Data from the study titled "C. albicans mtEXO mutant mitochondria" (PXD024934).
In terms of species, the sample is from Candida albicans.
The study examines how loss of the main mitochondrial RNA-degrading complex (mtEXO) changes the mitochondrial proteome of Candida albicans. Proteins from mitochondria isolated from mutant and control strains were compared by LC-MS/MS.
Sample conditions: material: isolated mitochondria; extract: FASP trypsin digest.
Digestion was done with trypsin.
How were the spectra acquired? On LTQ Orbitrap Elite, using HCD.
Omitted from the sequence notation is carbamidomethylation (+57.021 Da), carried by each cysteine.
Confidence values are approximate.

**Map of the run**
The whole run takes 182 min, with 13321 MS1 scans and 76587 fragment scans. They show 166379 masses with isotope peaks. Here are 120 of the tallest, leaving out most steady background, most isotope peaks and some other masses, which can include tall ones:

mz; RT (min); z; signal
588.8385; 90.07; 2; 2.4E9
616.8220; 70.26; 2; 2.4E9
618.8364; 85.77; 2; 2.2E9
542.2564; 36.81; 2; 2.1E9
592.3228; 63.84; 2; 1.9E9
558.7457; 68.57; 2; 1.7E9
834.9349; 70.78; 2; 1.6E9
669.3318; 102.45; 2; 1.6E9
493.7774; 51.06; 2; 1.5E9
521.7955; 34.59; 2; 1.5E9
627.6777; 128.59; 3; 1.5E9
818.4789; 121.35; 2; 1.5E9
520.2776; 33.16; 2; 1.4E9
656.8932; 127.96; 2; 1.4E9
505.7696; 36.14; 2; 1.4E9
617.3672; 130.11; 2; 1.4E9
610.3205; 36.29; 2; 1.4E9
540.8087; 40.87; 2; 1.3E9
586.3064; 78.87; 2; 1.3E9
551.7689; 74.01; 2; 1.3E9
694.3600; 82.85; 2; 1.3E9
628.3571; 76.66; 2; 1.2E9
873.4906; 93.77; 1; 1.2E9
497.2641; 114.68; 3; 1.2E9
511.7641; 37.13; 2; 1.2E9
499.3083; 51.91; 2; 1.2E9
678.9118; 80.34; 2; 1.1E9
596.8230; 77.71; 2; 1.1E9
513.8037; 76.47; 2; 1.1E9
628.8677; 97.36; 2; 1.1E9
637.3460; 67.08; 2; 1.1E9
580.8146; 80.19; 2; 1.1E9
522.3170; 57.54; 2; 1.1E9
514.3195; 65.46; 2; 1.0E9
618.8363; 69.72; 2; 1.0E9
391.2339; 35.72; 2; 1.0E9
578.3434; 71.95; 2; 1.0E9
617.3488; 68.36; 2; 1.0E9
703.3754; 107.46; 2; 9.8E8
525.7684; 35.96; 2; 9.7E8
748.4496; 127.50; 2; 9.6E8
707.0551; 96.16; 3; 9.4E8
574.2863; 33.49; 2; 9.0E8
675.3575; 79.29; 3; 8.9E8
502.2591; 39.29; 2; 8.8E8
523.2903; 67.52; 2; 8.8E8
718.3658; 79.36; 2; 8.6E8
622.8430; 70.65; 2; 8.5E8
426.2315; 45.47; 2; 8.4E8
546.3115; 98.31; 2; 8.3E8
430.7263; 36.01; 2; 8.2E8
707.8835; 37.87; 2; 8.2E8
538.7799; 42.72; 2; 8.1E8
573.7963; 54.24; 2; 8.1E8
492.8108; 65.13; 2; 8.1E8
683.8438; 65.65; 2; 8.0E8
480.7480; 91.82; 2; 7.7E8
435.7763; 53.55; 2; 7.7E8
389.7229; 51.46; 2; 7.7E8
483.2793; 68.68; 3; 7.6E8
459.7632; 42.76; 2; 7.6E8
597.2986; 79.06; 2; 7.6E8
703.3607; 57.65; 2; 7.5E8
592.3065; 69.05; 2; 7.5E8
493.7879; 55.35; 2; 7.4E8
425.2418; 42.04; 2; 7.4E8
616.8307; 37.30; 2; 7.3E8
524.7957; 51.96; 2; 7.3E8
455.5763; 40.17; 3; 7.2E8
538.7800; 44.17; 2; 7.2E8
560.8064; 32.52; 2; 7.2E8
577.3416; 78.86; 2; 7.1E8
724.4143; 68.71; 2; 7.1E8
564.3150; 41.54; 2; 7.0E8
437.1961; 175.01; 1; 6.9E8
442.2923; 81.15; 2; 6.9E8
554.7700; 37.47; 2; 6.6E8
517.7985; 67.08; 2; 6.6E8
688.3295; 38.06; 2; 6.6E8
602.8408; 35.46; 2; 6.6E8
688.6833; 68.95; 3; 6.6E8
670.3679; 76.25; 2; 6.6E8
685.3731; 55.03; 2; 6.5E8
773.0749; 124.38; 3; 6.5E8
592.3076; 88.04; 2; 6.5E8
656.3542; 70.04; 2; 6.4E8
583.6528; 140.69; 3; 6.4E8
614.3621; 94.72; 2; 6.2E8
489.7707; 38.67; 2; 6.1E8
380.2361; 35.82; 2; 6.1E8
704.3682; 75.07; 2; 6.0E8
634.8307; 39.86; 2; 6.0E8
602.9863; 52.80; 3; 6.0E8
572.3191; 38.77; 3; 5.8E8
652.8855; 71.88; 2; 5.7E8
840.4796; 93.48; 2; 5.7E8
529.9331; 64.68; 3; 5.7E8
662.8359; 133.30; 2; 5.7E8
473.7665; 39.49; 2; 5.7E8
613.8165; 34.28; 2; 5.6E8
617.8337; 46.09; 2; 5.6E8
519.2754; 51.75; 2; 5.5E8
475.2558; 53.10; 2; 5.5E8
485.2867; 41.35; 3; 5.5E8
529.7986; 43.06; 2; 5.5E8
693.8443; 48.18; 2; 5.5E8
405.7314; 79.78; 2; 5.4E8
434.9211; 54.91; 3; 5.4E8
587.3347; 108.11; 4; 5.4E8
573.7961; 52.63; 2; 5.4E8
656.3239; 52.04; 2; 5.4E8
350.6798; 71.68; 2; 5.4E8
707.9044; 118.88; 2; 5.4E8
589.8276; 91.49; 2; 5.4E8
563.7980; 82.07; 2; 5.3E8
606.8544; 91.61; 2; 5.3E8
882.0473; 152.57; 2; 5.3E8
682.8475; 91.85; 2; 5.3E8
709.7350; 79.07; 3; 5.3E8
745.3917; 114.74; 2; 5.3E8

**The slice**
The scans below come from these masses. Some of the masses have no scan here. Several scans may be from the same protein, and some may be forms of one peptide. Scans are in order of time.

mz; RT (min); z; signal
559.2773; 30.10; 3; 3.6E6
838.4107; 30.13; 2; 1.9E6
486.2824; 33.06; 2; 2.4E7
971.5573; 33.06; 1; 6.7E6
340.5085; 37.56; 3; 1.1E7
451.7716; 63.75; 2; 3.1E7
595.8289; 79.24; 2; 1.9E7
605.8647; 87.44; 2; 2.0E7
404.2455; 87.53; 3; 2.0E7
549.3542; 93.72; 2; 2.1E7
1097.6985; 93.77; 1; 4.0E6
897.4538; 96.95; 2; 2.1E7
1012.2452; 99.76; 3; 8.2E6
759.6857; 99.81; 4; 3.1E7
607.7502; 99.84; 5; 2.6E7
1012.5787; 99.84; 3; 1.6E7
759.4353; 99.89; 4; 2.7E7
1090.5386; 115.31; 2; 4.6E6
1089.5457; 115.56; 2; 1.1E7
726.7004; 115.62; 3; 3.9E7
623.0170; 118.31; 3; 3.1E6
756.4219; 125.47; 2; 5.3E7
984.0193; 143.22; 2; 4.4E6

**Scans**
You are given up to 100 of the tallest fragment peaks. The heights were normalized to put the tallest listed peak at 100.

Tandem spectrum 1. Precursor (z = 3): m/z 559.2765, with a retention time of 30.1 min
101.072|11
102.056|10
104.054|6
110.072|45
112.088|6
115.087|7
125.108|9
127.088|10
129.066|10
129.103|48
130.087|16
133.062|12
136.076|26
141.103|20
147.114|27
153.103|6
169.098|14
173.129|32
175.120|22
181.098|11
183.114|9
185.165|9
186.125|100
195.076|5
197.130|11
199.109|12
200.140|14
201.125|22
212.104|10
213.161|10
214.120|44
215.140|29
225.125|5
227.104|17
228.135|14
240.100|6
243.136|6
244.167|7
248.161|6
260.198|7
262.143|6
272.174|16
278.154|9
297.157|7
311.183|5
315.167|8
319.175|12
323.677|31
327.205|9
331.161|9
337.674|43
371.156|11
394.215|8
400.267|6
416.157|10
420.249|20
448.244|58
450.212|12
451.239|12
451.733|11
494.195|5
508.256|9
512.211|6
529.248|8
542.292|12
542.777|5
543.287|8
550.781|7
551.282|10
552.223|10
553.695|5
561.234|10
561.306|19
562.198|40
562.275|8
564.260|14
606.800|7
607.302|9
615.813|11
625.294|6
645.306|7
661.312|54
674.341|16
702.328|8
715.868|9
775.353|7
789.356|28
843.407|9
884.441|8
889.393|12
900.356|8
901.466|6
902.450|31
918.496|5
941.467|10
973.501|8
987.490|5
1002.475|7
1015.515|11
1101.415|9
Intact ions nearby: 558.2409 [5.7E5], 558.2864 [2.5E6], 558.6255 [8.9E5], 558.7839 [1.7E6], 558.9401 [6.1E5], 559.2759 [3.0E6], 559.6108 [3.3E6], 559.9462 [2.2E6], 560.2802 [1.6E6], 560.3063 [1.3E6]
Top hit: RPGHPEINNPNMSGR (prob. 99%)
From: Nab3p (NAB3, A0A1D8PPX7)
Peak annotations: {"175.120": "y1", "319.175": "y3", "450.212": "y4", "564.260": "y5", "661.312": "y6", "331.161": "y6++", "775.353": "y7", "889.393": "y8", "1002.475": "y9", "311.183": "b3", "448.244": "b4", "674.341": "b6", "337.674": "b6++", "394.215": "b7++", "901.466": "b8", "451.239": "b8++", "1015.515": "b9", "508.256": "b9++", "884.441": "b8-NH3", "420.249": "a4", "102.056": "E immonium", "104.054": "M immonium", "110.072": "H immonium", "112.088": "R-NH3 immonium"}

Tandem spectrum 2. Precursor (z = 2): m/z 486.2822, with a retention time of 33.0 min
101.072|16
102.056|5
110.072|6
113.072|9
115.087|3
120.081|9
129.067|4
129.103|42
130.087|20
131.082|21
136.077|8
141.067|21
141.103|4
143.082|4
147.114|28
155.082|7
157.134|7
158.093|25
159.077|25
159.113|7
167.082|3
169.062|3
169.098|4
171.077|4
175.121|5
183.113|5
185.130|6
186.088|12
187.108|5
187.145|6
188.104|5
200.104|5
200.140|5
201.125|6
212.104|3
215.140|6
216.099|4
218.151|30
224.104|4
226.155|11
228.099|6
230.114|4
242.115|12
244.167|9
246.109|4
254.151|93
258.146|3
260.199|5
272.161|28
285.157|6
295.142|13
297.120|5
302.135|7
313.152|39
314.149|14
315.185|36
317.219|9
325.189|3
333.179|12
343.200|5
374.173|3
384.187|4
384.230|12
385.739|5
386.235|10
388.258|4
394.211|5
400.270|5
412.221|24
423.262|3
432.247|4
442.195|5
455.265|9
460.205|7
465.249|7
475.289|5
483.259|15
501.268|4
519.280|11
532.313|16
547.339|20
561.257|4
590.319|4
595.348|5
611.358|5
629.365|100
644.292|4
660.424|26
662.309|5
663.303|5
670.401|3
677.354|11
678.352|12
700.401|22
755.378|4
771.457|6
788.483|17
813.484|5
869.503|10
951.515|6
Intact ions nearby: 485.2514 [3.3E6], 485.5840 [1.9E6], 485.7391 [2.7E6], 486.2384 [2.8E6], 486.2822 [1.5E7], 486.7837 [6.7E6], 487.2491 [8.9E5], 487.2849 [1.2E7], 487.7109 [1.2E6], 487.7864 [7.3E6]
Top hit: GTLAPGSAVAK (prob. 99%)
From: dihydroxy-acid dehydratase (ILV3, Q5AJY2)
Peak annotations: {"147.114": "y1", "218.151": "y2", "317.219": "y3", "388.258": "y4", "475.289": "y5", "532.313": "y6", "629.365": "y7", "315.185": "y7++", "700.401": "y8", "813.484": "y9", "159.077": "b2", "272.161": "b3", "343.200": "b4", "129.103": "y1-H2O", "130.087": "y1-NH3", "200.140": "y2-H2O", "201.125": "y2-NH3", "258.146": "y6-NH3++", "611.358": "y7-H2O", "141.067": "b2-H2O", "254.151": "b3-H2O", "325.189": "b4-H2O", "131.082": "a2", "244.167": "a3", "141.103": "AP-CO internal", "155.082": "PG internal", "157.134": "LA-CO internal", "169.098": "AP internal", "185.130": "LA internal", "187.145": "TL-CO internal", "215.140": "TL internal", "216.099": "GSA internal", "224.104": "PGS-H2O internal", "242.115": "PGS internal", "313.152": "APGS internal", "412.221": "PGSAV internal", "483.259": "PGSAVA internal"}

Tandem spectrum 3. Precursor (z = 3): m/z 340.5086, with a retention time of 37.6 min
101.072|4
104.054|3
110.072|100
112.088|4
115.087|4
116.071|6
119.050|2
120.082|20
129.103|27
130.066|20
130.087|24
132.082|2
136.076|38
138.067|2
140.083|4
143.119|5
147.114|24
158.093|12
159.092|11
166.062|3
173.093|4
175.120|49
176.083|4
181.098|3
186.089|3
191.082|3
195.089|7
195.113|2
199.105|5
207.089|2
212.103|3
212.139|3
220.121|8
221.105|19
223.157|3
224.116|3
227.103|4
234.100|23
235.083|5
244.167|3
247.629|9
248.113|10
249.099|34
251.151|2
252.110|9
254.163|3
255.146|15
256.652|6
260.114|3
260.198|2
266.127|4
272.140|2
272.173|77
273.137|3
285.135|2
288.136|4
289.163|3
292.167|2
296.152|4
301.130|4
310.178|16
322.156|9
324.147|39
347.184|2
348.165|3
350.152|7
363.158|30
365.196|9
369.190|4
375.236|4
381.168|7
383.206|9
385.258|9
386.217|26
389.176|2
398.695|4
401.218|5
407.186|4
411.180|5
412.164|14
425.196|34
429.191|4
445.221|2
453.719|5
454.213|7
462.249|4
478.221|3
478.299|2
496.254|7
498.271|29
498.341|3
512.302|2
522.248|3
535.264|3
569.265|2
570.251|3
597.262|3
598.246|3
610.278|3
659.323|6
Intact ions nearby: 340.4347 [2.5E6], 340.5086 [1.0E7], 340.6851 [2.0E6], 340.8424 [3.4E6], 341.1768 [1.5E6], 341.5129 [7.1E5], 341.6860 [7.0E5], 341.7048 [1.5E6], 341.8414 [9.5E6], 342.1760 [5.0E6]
Top hit: HWTPPEPR (prob. 99%)
From: dihydroxy-acid dehydratase (ILV3, Q5AJY2)
Peak annotations: {"175.120": "y1", "272.173": "y2", "401.218": "y3", "498.271": "y4", "324.147": "b2", "425.196": "b3", "522.248": "b4", "158.093": "y1-NH3", "254.163": "y2-H2O", "255.146": "y2-NH3", "383.206": "y3-H2O", "289.163": "y5-H2O++", "407.186": "b3-H2O", "296.152": "a2", "110.072": "H immonium", "112.088": "R-NH3 immonium", "159.092": "W immonium"}

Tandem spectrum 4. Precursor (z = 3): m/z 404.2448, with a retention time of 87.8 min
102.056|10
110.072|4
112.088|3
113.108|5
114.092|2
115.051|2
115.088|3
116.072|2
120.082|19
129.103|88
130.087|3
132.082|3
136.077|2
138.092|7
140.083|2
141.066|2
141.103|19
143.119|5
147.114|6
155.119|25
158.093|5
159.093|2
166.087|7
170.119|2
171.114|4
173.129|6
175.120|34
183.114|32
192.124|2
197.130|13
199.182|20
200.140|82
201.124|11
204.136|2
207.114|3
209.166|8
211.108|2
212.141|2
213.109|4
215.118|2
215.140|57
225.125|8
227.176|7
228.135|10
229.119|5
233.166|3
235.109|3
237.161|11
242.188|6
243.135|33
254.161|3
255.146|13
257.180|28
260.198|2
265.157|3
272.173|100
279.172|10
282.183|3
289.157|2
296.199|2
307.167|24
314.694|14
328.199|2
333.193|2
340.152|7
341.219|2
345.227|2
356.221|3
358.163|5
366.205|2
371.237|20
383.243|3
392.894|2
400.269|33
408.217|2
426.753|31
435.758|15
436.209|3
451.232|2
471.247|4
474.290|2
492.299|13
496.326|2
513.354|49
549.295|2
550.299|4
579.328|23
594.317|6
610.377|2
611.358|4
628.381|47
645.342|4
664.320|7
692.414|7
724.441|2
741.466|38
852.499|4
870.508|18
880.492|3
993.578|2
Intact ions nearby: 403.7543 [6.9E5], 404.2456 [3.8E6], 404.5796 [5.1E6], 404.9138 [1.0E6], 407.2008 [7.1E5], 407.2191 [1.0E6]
Top hit: NLLELDLKPR (prob. 99%)
From: dihydroxy-acid dehydratase (ILV3, Q5AJY2)
Peak annotations: {"175.120": "y1", "272.173": "y2", "400.269": "y3", "513.354": "y4", "257.180": "y4++", "628.381": "y5", "314.694": "y5++", "741.466": "y6", "371.237": "y6++", "870.508": "y7", "435.758": "y7++", "492.299": "y8++", "228.135": "b2", "341.219": "b3", "158.093": "y1-NH3", "254.161": "y2-H2O", "255.146": "y2-NH3", "383.243": "y3-NH3", "192.124": "y3-NH3++", "496.326": "y4-NH3", "610.377": "y5-H2O", "611.358": "y5-NH3", "724.441": "y6-NH3", "852.499": "y7-H2O", "426.753": "y7-H2O++", "211.108": "b2-NH3", "200.140": "a2", "199.182": "LL-CO internal", "201.124": "LD-CO internal", "215.140": "LE-CO internal", "225.125": "LE-H2O internal", "227.176": "LL internal", "229.119": "LD internal", "242.188": "LK internal", "243.135": "LE internal", "340.152": "ELD-H2O internal", "356.221": "LLE internal", "358.163": "ELD internal", "471.247": "LELD internal", "102.056": "E immonium", "112.088": "R-NH3 immonium"}

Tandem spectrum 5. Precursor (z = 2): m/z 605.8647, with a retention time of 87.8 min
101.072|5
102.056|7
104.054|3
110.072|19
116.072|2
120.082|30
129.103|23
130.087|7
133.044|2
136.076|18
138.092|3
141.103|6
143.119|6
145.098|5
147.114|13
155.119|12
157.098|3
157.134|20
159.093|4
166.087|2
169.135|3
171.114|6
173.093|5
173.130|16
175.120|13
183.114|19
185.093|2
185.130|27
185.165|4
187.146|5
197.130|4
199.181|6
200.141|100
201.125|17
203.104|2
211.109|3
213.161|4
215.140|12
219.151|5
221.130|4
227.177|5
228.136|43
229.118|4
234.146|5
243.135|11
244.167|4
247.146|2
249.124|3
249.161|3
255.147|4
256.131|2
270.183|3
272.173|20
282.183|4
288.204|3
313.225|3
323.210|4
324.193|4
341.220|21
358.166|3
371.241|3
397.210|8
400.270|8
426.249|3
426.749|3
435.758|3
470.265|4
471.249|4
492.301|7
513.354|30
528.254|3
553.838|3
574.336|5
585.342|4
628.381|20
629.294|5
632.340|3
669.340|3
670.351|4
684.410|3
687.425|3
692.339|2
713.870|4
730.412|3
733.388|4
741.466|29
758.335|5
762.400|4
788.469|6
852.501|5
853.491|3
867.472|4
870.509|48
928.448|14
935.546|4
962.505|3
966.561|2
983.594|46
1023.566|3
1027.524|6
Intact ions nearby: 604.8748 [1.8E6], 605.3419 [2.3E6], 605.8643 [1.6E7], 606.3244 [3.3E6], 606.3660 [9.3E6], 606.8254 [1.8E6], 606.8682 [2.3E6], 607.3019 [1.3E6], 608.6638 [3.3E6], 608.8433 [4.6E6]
Same neutral mass as scan 4, in a different charge state and at about the same time. Shared peaks include that scan's y3, y4, y5, y6, y6++, y7, y7++ and y8++.
Top hit: NLLELDLKPR (prob. 99%)
From: dihydroxy-acid dehydratase (ILV3, Q5AJY2)
Peak annotations: {"175.120": "y1", "272.173": "y2", "400.270": "y3", "513.354": "y4", "628.381": "y5", "741.466": "y6", "371.241": "y6++", "870.509": "y7", "435.758": "y7++", "983.594": "y8", "492.301": "y8++", "228.136": "b2", "341.220": "b3", "470.265": "b4", "255.147": "y2-NH3", "852.501": "y7-H2O", "426.749": "y7-H2O++", "966.561": "y8-NH3", "211.109": "b2-NH3", "323.210": "b3-H2O", "324.193": "b3-NH3", "200.141": "a2", "313.225": "a3", "199.181": "LL-CO internal", "201.125": "LD-CO internal", "215.140": "LE-CO internal", "227.177": "LL internal", "229.118": "LD internal", "243.135": "LE internal", "471.249": "LELD internal", "102.056": "E immonium"}
Likely interfering peptide: LAVGLETMYSK/2 at m/z 606.32, with y1 147.114, b2 185.130, y2 234.146, y3 397.210, y4 528.254, y8 928.448, y9 1027.524

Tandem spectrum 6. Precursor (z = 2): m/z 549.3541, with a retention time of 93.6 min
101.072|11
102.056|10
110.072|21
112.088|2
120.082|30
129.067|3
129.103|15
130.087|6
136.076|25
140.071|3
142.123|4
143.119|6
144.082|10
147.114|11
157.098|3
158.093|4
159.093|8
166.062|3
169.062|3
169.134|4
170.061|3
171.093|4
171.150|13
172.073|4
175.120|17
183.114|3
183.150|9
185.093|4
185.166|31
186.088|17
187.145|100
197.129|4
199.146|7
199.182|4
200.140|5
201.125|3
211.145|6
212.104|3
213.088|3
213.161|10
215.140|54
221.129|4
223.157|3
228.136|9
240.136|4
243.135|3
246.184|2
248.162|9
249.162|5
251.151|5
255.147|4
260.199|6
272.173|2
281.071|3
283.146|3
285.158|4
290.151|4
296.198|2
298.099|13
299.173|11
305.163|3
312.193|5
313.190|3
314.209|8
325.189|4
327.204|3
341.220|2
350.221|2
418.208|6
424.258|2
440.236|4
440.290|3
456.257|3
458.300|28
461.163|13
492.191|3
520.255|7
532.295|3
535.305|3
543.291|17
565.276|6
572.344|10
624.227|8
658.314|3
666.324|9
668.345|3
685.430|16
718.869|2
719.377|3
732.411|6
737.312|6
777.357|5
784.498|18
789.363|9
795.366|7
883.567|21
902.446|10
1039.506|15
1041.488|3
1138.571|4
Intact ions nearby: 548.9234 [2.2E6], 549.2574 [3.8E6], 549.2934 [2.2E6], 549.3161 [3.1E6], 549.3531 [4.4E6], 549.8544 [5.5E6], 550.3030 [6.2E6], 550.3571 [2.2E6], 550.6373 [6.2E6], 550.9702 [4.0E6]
Top hit: TLVVLNPLTK (prob. 99%)
From: Protein YIP (TIP1, Q5AK69)
Peak annotations: {"147.114": "y1", "248.162": "y2", "458.300": "y4", "572.344": "y5", "685.430": "y6", "784.498": "y7", "883.567": "y8", "215.140": "b2", "314.209": "b3", "129.103": "y1-H2O", "130.087": "y1-NH3", "440.290": "y4-H2O", "197.129": "b2-H2O", "296.198": "b3-H2O", "187.145": "a2", "312.193": "PLT internal", "325.189": "LNP internal", "327.204": "VLN internal", "424.258": "VLNP internal"}

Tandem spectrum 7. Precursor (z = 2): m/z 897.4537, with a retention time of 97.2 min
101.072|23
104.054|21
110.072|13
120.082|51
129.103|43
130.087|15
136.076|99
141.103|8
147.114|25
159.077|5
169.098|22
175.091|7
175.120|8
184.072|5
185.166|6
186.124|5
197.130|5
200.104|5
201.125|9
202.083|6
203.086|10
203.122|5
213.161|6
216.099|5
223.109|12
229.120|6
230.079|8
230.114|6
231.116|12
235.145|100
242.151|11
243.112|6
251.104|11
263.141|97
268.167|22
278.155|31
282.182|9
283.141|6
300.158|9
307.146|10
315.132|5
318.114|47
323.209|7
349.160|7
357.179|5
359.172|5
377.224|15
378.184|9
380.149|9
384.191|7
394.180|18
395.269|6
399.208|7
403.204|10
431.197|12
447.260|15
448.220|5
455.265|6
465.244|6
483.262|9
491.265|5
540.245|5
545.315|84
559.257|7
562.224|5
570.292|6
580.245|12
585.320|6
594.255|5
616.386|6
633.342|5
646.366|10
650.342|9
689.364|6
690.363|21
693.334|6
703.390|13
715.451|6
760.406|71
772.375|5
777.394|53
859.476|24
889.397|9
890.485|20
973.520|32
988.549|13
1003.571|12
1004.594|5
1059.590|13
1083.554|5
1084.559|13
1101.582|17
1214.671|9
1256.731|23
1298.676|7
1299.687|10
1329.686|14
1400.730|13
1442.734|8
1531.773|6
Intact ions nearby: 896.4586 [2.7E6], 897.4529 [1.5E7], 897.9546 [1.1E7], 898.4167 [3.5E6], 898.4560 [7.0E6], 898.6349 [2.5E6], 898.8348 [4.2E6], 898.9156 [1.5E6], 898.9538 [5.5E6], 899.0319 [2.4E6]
Top hit: YVMADLQNVGGTPAVMK (prob. 99%)
From: dihydroxy-acid dehydratase (ILV3, Q5AJY2)
Peak annotations: {"147.114": "y1", "278.155": "y2", "377.224": "y3", "545.315": "y5", "646.366": "y6", "703.390": "y7", "760.406": "y8", "859.476": "y9", "973.520": "y10", "1101.582": "y11", "1214.671": "y12", "1329.686": "y13", "1400.730": "y14", "1531.773": "y15", "263.141": "b2", "394.180": "b3", "580.245": "b5", "693.334": "b6", "129.103": "y1-H2O", "130.087": "y1-NH3", "1084.559": "y11-NH3", "235.145": "a2", "141.103": "PA-CO internal", "159.077": "GT internal", "169.098": "PA internal", "175.091": "MA-CO internal", "201.125": "DL-CO internal", "203.086": "MA internal", "203.122": "VM-CO internal", "216.099": "GGT internal", "229.120": "DL internal", "231.116": "VM internal", "242.151": "LQ internal", "243.112": "QN internal", "268.167": "PAV internal", "300.158": "ADL internal", "318.114": "MAD internal", "357.179": "DLQ internal", "399.208": "PAVM internal", "431.197": "MADL internal", "455.265": "LQNV internal", "101.072": "Q immonium", "104.054": "M immonium", "136.076": "Y immonium"}

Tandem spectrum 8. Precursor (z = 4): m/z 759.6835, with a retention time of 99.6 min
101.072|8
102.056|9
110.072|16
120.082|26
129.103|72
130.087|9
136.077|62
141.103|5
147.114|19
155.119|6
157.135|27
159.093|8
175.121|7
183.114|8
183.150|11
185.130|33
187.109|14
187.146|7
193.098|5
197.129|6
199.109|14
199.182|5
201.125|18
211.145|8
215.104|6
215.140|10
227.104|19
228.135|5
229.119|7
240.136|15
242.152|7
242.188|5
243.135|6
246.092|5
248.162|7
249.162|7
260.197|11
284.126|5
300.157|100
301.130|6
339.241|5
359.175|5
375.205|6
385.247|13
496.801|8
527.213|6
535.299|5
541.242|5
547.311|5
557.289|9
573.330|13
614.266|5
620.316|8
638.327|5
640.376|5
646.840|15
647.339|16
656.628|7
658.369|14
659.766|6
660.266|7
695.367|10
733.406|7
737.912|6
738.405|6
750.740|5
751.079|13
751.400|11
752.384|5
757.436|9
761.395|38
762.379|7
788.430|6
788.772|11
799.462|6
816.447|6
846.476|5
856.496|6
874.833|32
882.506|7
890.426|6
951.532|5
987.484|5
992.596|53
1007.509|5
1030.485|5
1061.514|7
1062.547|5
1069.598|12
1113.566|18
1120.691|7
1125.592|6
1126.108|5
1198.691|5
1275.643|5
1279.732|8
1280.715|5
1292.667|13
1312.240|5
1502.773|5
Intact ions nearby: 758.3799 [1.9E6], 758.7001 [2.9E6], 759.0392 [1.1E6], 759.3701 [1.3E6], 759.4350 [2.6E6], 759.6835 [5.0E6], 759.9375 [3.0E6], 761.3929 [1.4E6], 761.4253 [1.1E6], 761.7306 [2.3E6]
Top hit: LADLPEGQDIVRPVSNPLKPSGHLQILK as its M+1 isotope (prob. 45%); else LADLPEGQDIVRPVSN(deam)PLKPSGHLQILK (prob. 30%); else LADLPEGQ(deam)DIVRPVSNPLKPSGHLQILK (prob. 10%)
Either deamidation, or the instrument picked a heavier isotope.
From: dihydroxy-acid dehydratase (ILV3, Q5AJY2)
Peak annotations for the leading candidate: {"147.114": "y1", "260.197": "y2", "187.146": "y3++", "992.596": "y9", "496.801": "y9++", "1120.691": "y10", "1198.691": "y22++", "799.462": "y22+++", "874.833": "y24+++", "185.130": "b2", "300.157": "b3", "129.103": "y1-H2O", "130.087": "y1-NH3", "242.188": "y2-H2O", "157.135": "a2", "284.126": "PEG internal", "339.241": "PLK internal", "527.213": "PEGQD internal", "620.316": "PSGHLQ internal", "101.072": "Q immonium", "102.056": "E immonium", "110.072": "H immonium"}

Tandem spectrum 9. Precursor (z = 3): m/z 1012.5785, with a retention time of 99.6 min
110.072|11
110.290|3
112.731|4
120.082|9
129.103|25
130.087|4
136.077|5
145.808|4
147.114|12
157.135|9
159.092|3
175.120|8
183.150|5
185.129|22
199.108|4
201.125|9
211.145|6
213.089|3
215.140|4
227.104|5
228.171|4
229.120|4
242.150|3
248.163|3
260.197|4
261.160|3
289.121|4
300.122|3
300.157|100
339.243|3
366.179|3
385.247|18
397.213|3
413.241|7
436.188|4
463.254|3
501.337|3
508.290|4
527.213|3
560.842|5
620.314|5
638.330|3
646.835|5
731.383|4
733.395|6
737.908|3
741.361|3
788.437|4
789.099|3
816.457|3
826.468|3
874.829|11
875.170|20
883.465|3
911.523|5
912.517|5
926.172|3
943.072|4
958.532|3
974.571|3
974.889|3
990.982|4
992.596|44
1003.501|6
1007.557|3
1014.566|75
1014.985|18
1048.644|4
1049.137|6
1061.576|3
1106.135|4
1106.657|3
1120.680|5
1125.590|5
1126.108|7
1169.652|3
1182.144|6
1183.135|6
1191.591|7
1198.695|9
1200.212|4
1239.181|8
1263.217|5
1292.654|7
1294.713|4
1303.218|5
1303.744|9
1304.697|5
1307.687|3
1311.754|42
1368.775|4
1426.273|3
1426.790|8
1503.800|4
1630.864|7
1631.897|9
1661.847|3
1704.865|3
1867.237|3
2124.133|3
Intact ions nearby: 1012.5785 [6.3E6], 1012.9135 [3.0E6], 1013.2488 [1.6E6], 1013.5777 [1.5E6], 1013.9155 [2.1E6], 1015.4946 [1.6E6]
Top hit: LADLPEGQDIVRPVSNPLKPSGHLQILK as its M+1 isotope (prob. 99%)
From: dihydroxy-acid dehydratase (ILV3, Q5AJY2)
Peak annotations: {"147.114": "y1", "260.197": "y2", "501.337": "y4", "992.596": "y9", "1120.680": "y10", "560.842": "y10++", "1048.644": "y19++", "1106.135": "y20++", "1198.695": "y22++", "1263.217": "y23++", "1311.754": "y24++", "185.129": "b2", "300.157": "b3", "413.241": "b4", "1307.687": "b12", "1503.800": "b14", "1704.865": "b16", "129.103": "y1-H2O", "130.087": "y1-NH3", "974.571": "y9-H2O", "1303.218": "y24-NH3++", "1061.576": "b20-H2O++", "157.135": "a2", "385.247": "a4", "527.213": "PEGQD internal", "620.314": "PSGHLQ internal", "110.072": "H immonium", "1049.137": "y19++ isotope"}

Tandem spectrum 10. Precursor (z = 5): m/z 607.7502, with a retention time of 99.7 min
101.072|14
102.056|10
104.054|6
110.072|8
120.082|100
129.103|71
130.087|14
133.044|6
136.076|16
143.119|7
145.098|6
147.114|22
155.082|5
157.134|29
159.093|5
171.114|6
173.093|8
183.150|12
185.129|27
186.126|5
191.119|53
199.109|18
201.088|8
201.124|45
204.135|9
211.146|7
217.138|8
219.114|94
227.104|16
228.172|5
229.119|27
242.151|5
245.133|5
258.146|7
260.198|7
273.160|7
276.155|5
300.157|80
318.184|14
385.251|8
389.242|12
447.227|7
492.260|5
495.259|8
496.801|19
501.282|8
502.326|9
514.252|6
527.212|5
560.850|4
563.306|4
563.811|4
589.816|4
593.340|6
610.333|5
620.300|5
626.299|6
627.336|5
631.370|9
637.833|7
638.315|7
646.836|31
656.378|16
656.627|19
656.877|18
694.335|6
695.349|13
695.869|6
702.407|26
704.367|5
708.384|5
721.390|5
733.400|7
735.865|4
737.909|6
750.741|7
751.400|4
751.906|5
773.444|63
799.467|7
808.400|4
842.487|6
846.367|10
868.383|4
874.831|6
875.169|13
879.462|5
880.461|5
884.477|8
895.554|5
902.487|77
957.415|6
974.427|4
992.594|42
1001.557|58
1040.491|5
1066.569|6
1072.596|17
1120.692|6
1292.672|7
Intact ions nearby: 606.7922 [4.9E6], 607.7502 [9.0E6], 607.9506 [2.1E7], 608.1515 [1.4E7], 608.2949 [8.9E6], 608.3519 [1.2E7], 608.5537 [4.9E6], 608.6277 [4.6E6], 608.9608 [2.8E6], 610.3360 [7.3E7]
Top hit: LADLPEGQDIVRPVSNPLKPSGHLQILK (prob. 90%)
From: dihydroxy-acid dehydratase (ILV3, Q5AJY2)
Peak annotations: {"147.114": "y1", "260.198": "y2", "992.594": "y9", "496.801": "y9++", "1120.692": "y10", "560.850": "y10++", "799.467": "y22+++", "842.487": "y23+++", "874.831": "y24+++", "185.129": "b2", "300.157": "b3", "129.103": "y1-H2O", "130.087": "y1-NH3", "157.134": "a2", "101.072": "Q immonium", "102.056": "E immonium", "110.072": "H immonium", "875.169": "y24+++ isotope"}

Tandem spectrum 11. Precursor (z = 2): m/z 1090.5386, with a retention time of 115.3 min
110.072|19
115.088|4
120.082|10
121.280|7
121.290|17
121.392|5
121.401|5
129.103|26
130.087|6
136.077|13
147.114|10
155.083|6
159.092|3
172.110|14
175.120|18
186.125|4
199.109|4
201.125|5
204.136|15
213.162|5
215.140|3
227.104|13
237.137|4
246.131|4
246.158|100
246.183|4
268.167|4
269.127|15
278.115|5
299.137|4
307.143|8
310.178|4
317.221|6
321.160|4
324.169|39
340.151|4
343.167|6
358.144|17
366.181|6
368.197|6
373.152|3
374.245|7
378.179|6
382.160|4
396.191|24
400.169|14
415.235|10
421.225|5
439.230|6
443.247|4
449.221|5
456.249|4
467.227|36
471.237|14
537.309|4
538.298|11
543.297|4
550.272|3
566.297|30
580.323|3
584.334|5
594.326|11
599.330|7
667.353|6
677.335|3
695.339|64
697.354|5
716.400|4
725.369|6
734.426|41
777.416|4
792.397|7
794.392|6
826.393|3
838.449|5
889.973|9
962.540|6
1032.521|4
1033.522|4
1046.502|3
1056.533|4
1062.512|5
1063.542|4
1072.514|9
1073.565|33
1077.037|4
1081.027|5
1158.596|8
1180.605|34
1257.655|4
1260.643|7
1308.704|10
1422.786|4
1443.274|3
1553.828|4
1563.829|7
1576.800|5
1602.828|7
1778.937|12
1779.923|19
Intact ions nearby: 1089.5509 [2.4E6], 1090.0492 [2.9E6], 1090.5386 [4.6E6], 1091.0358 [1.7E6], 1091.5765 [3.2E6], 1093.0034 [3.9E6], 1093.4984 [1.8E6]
Top hit: GGPGMPEMLKPSSALMGYGLGK as its M+2 isotope (prob. 90%)
From: dihydroxy-acid dehydratase (ILV3, Q5AJY2)
Peak annotations: {"147.114": "y1", "204.136": "y2", "317.221": "y3", "374.245": "y4", "537.309": "y5", "594.326": "y6", "725.369": "y7", "838.449": "y8", "1180.605": "y12", "1308.704": "y13", "1778.937": "y17", "889.973": "y17++", "1032.521": "y20++", "269.127": "b4", "400.169": "b5", "129.103": "y1-H2O", "130.087": "y1-NH3", "186.125": "y2-H2O", "382.160": "b5-H2O", "1081.027": "precursor-NH3++", "136.077": "Y immonium"}

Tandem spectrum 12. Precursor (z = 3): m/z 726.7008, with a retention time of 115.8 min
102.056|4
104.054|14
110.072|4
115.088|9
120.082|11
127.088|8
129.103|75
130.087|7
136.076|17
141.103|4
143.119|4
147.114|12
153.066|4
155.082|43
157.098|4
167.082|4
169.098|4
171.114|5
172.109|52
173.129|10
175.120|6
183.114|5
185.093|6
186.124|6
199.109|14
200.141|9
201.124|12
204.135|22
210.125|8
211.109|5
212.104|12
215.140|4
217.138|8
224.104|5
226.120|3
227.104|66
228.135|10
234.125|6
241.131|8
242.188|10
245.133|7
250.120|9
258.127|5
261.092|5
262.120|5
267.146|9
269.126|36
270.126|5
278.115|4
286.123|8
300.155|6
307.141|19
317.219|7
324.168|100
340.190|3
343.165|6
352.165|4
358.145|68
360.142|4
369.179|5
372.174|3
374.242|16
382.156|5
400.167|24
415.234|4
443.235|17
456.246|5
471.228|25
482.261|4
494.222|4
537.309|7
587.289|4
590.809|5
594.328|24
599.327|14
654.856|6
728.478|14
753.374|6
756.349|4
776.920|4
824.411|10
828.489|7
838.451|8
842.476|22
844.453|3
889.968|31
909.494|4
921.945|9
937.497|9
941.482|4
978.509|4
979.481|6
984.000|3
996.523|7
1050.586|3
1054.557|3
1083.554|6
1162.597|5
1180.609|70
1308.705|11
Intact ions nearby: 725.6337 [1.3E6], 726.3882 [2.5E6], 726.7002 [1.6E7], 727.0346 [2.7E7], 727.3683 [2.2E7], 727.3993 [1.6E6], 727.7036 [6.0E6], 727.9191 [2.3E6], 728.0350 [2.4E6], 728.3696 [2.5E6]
Top hit: GGPGMPEMLKPSSALMGYGLGK (prob. 99%)
From: dihydroxy-acid dehydratase (ILV3, Q5AJY2)
Peak annotations: {"147.114": "y1", "204.135": "y2", "317.219": "y3", "374.242": "y4", "537.309": "y5", "594.328": "y6", "838.451": "y8", "909.494": "y9", "996.523": "y10", "1083.554": "y11", "1180.609": "y12", "590.809": "y12++", "1308.705": "y13", "654.856": "y13++", "776.920": "y15++", "889.968": "y17++", "984.000": "y19++", "212.104": "b3", "269.126": "b4", "400.167": "b5", "129.103": "y1-H2O", "130.087": "y1-NH3", "186.124": "y2-H2O", "978.509": "y10-H2O", "1162.597": "y12-H2O", "382.156": "b5-H2O", "241.131": "a4", "372.174": "a5", "228.135": "GLG internal", "278.115": "GYG internal", "286.123": "PGM internal", "343.165": "PSSA internal", "358.145": "MPE internal", "456.246": "PSSAL internal", "471.228": "PEML internal", "587.289": "PSSALM internal", "599.327": "PEMLK internal", "102.056": "E immonium", "104.054": "M immonium", "136.076": "Y immonium"}

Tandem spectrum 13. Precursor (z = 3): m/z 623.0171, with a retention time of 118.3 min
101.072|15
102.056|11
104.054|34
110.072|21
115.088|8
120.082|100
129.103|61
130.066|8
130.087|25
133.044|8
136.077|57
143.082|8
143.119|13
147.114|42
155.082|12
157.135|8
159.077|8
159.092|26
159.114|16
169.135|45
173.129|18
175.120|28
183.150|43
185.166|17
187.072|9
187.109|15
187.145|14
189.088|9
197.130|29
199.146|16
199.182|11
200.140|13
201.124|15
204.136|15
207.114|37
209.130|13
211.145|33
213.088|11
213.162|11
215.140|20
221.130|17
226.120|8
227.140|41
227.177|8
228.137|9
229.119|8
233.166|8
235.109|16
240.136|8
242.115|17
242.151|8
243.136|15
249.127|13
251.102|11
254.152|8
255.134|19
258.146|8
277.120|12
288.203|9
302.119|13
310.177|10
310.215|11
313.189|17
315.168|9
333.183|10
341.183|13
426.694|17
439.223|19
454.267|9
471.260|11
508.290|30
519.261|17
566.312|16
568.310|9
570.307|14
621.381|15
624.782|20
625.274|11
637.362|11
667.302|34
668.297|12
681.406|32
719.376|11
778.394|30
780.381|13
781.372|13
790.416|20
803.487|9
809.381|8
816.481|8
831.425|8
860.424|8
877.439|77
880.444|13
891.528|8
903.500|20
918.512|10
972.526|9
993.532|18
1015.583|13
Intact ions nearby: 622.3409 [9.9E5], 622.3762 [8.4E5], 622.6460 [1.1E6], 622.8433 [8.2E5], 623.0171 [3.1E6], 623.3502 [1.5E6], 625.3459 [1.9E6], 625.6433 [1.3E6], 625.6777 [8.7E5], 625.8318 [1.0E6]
Top hit: NLKDPIPLVPIGQFCR (prob. 98%)
From: Nab3p (NAB3, A0A1D8PPX7)
Peak annotations: {"175.120": "y1", "667.302": "y5", "780.381": "y6", "877.439": "y7", "439.223": "y7++", "228.137": "b2", "471.260": "b4", "568.310": "b5", "681.406": "b6", "891.528": "b8", "860.424": "y7-NH3", "200.140": "a2", "310.215": "PLV internal", "341.183": "KDP internal", "454.267": "LKDP internal", "101.072": "Q immonium", "120.082": "F immonium", "133.044": "C(cam) immonium"}

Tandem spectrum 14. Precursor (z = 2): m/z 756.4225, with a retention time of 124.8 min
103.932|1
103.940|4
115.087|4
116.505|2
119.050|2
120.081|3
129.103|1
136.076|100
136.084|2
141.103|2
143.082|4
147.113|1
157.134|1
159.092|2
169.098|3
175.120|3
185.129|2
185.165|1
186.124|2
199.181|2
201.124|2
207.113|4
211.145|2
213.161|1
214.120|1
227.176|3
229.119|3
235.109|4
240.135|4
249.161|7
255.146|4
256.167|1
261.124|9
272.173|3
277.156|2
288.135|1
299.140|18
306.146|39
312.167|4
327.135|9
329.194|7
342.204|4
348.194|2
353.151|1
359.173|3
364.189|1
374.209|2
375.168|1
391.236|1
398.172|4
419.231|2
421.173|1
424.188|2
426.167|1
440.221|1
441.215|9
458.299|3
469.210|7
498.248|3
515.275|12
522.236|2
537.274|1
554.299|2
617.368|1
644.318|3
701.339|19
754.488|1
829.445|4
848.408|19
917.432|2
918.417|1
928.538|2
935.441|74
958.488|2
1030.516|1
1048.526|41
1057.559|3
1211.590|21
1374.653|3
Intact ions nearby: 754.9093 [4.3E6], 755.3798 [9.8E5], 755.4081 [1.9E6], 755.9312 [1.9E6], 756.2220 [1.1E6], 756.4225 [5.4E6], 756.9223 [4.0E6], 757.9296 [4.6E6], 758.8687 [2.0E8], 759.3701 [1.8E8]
Top hit: IDLLVEPDVLTER (prob. 90%)
From: dihydroxy-acid dehydratase (ILV3, Q5AJY2)
Peak annotations: {"175.120": "y1", "617.368": "y5", "829.445": "y7", "958.488": "y8", "1057.559": "y9", "229.119": "b2", "342.204": "b3", "201.124": "a2"}

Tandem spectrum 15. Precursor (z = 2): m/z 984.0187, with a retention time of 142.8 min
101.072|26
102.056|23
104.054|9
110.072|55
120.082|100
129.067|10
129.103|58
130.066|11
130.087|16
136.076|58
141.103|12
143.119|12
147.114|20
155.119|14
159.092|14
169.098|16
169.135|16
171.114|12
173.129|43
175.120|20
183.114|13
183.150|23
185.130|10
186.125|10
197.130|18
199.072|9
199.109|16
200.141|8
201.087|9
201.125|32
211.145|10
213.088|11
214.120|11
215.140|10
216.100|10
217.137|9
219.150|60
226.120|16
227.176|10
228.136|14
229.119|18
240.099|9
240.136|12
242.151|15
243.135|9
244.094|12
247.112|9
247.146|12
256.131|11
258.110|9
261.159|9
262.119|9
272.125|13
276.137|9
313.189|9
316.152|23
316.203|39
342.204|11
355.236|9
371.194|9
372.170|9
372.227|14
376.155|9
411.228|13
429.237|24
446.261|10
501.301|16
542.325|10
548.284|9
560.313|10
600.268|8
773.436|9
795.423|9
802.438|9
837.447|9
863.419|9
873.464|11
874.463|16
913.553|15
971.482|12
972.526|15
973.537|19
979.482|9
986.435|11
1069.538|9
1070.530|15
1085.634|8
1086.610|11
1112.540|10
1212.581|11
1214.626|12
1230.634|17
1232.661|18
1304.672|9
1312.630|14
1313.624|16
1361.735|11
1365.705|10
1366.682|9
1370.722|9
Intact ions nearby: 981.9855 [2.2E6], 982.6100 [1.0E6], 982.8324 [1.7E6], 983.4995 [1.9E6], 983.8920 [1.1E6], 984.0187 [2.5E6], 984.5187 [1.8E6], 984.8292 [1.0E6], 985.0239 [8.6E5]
Top hit: LSLDLINEMTYTNNVVK (prob. 80%); else other (prob. 20%)
From: C-22 sterol desaturase ERG5 (ERG5, G1UB11), if the peptide is right
Peak annotations: {"147.114": "y1", "837.447": "y7", "1069.538": "y9", "1312.630": "y11", "201.125": "b2", "429.237": "b4", "542.325": "b5", "129.103": "y1-H2O", "130.087": "y1-NH3", "183.114": "b2-H2O", "411.228": "b4-H2O", "173.129": "a2", "102.056": "E immonium", "104.054": "M immonium", "136.076": "Y immonium", "1313.624": "y11 isotope"}

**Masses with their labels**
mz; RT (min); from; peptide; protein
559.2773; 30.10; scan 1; RPGHPEINNPNMSGR; NAB3
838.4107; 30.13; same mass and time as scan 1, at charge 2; RPGHPEINNPNMSGR; NAB3
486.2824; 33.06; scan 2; GTLAPGSAVAK; ILV3
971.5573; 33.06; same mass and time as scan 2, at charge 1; GTLAPGSAVAK; ILV3
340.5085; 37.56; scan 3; HWTPPEPR; ILV3
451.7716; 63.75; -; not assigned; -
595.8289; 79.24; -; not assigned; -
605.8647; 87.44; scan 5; NLLELDLKPR; ILV3
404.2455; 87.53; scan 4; NLLELDLKPR; ILV3
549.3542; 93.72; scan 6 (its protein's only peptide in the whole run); TLVVLNPLTK; TIP1 (rests on one peptide)
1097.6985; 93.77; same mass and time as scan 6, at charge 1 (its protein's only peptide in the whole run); TLVVLNPLTK; TIP1 (rests on one peptide)
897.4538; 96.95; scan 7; YVMADLQNVGGTPAVMK; ILV3
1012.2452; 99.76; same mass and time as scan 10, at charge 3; LADLPEGQDIVRPVSNPLKPSGHLQILK; ILV3
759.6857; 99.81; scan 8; LADLPEGQDIVRPVSNPLKPSGHLQILK as its M+1 isotope (uncertain); ILV3
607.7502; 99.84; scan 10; LADLPEGQDIVRPVSNPLKPSGHLQILK; ILV3
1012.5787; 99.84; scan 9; LADLPEGQDIVRPVSNPLKPSGHLQILK as its M+1 isotope; ILV3
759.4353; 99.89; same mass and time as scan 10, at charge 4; LADLPEGQDIVRPVSNPLKPSGHLQILK; ILV3
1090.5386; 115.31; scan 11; GGPGMPEMLKPSSALMGYGLGK as its M+2 isotope; ILV3
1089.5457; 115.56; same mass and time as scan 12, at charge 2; GGPGMPEMLKPSSALMGYGLGK; ILV3
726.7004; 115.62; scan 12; GGPGMPEMLKPSSALMGYGLGK; ILV3
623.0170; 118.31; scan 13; NLKDPIPLVPIGQFCR; NAB3
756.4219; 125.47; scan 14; IDLLVEPDVLTER; ILV3
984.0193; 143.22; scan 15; LSLDLINEMTYTNNVVK (uncertain); ERG5, if the peptide is right

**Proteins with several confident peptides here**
- Scans 1 and 13: 2 peptides of Nab3p (NAB3, A0A1D8PPX7). These scans cover residues 304-319 and 434-448 of its 836 residues.
- Scans 2, 3, 4, 5, 7, 8, 9, 10, 11, 12 and 14: 7 peptides of dihydroxy-acid dehydratase (ILV3, Q5AJY2). These scans cover residues 271-280, 343-359, 386-424, 472-493, 543-555 and 558-565 of its 589 residues.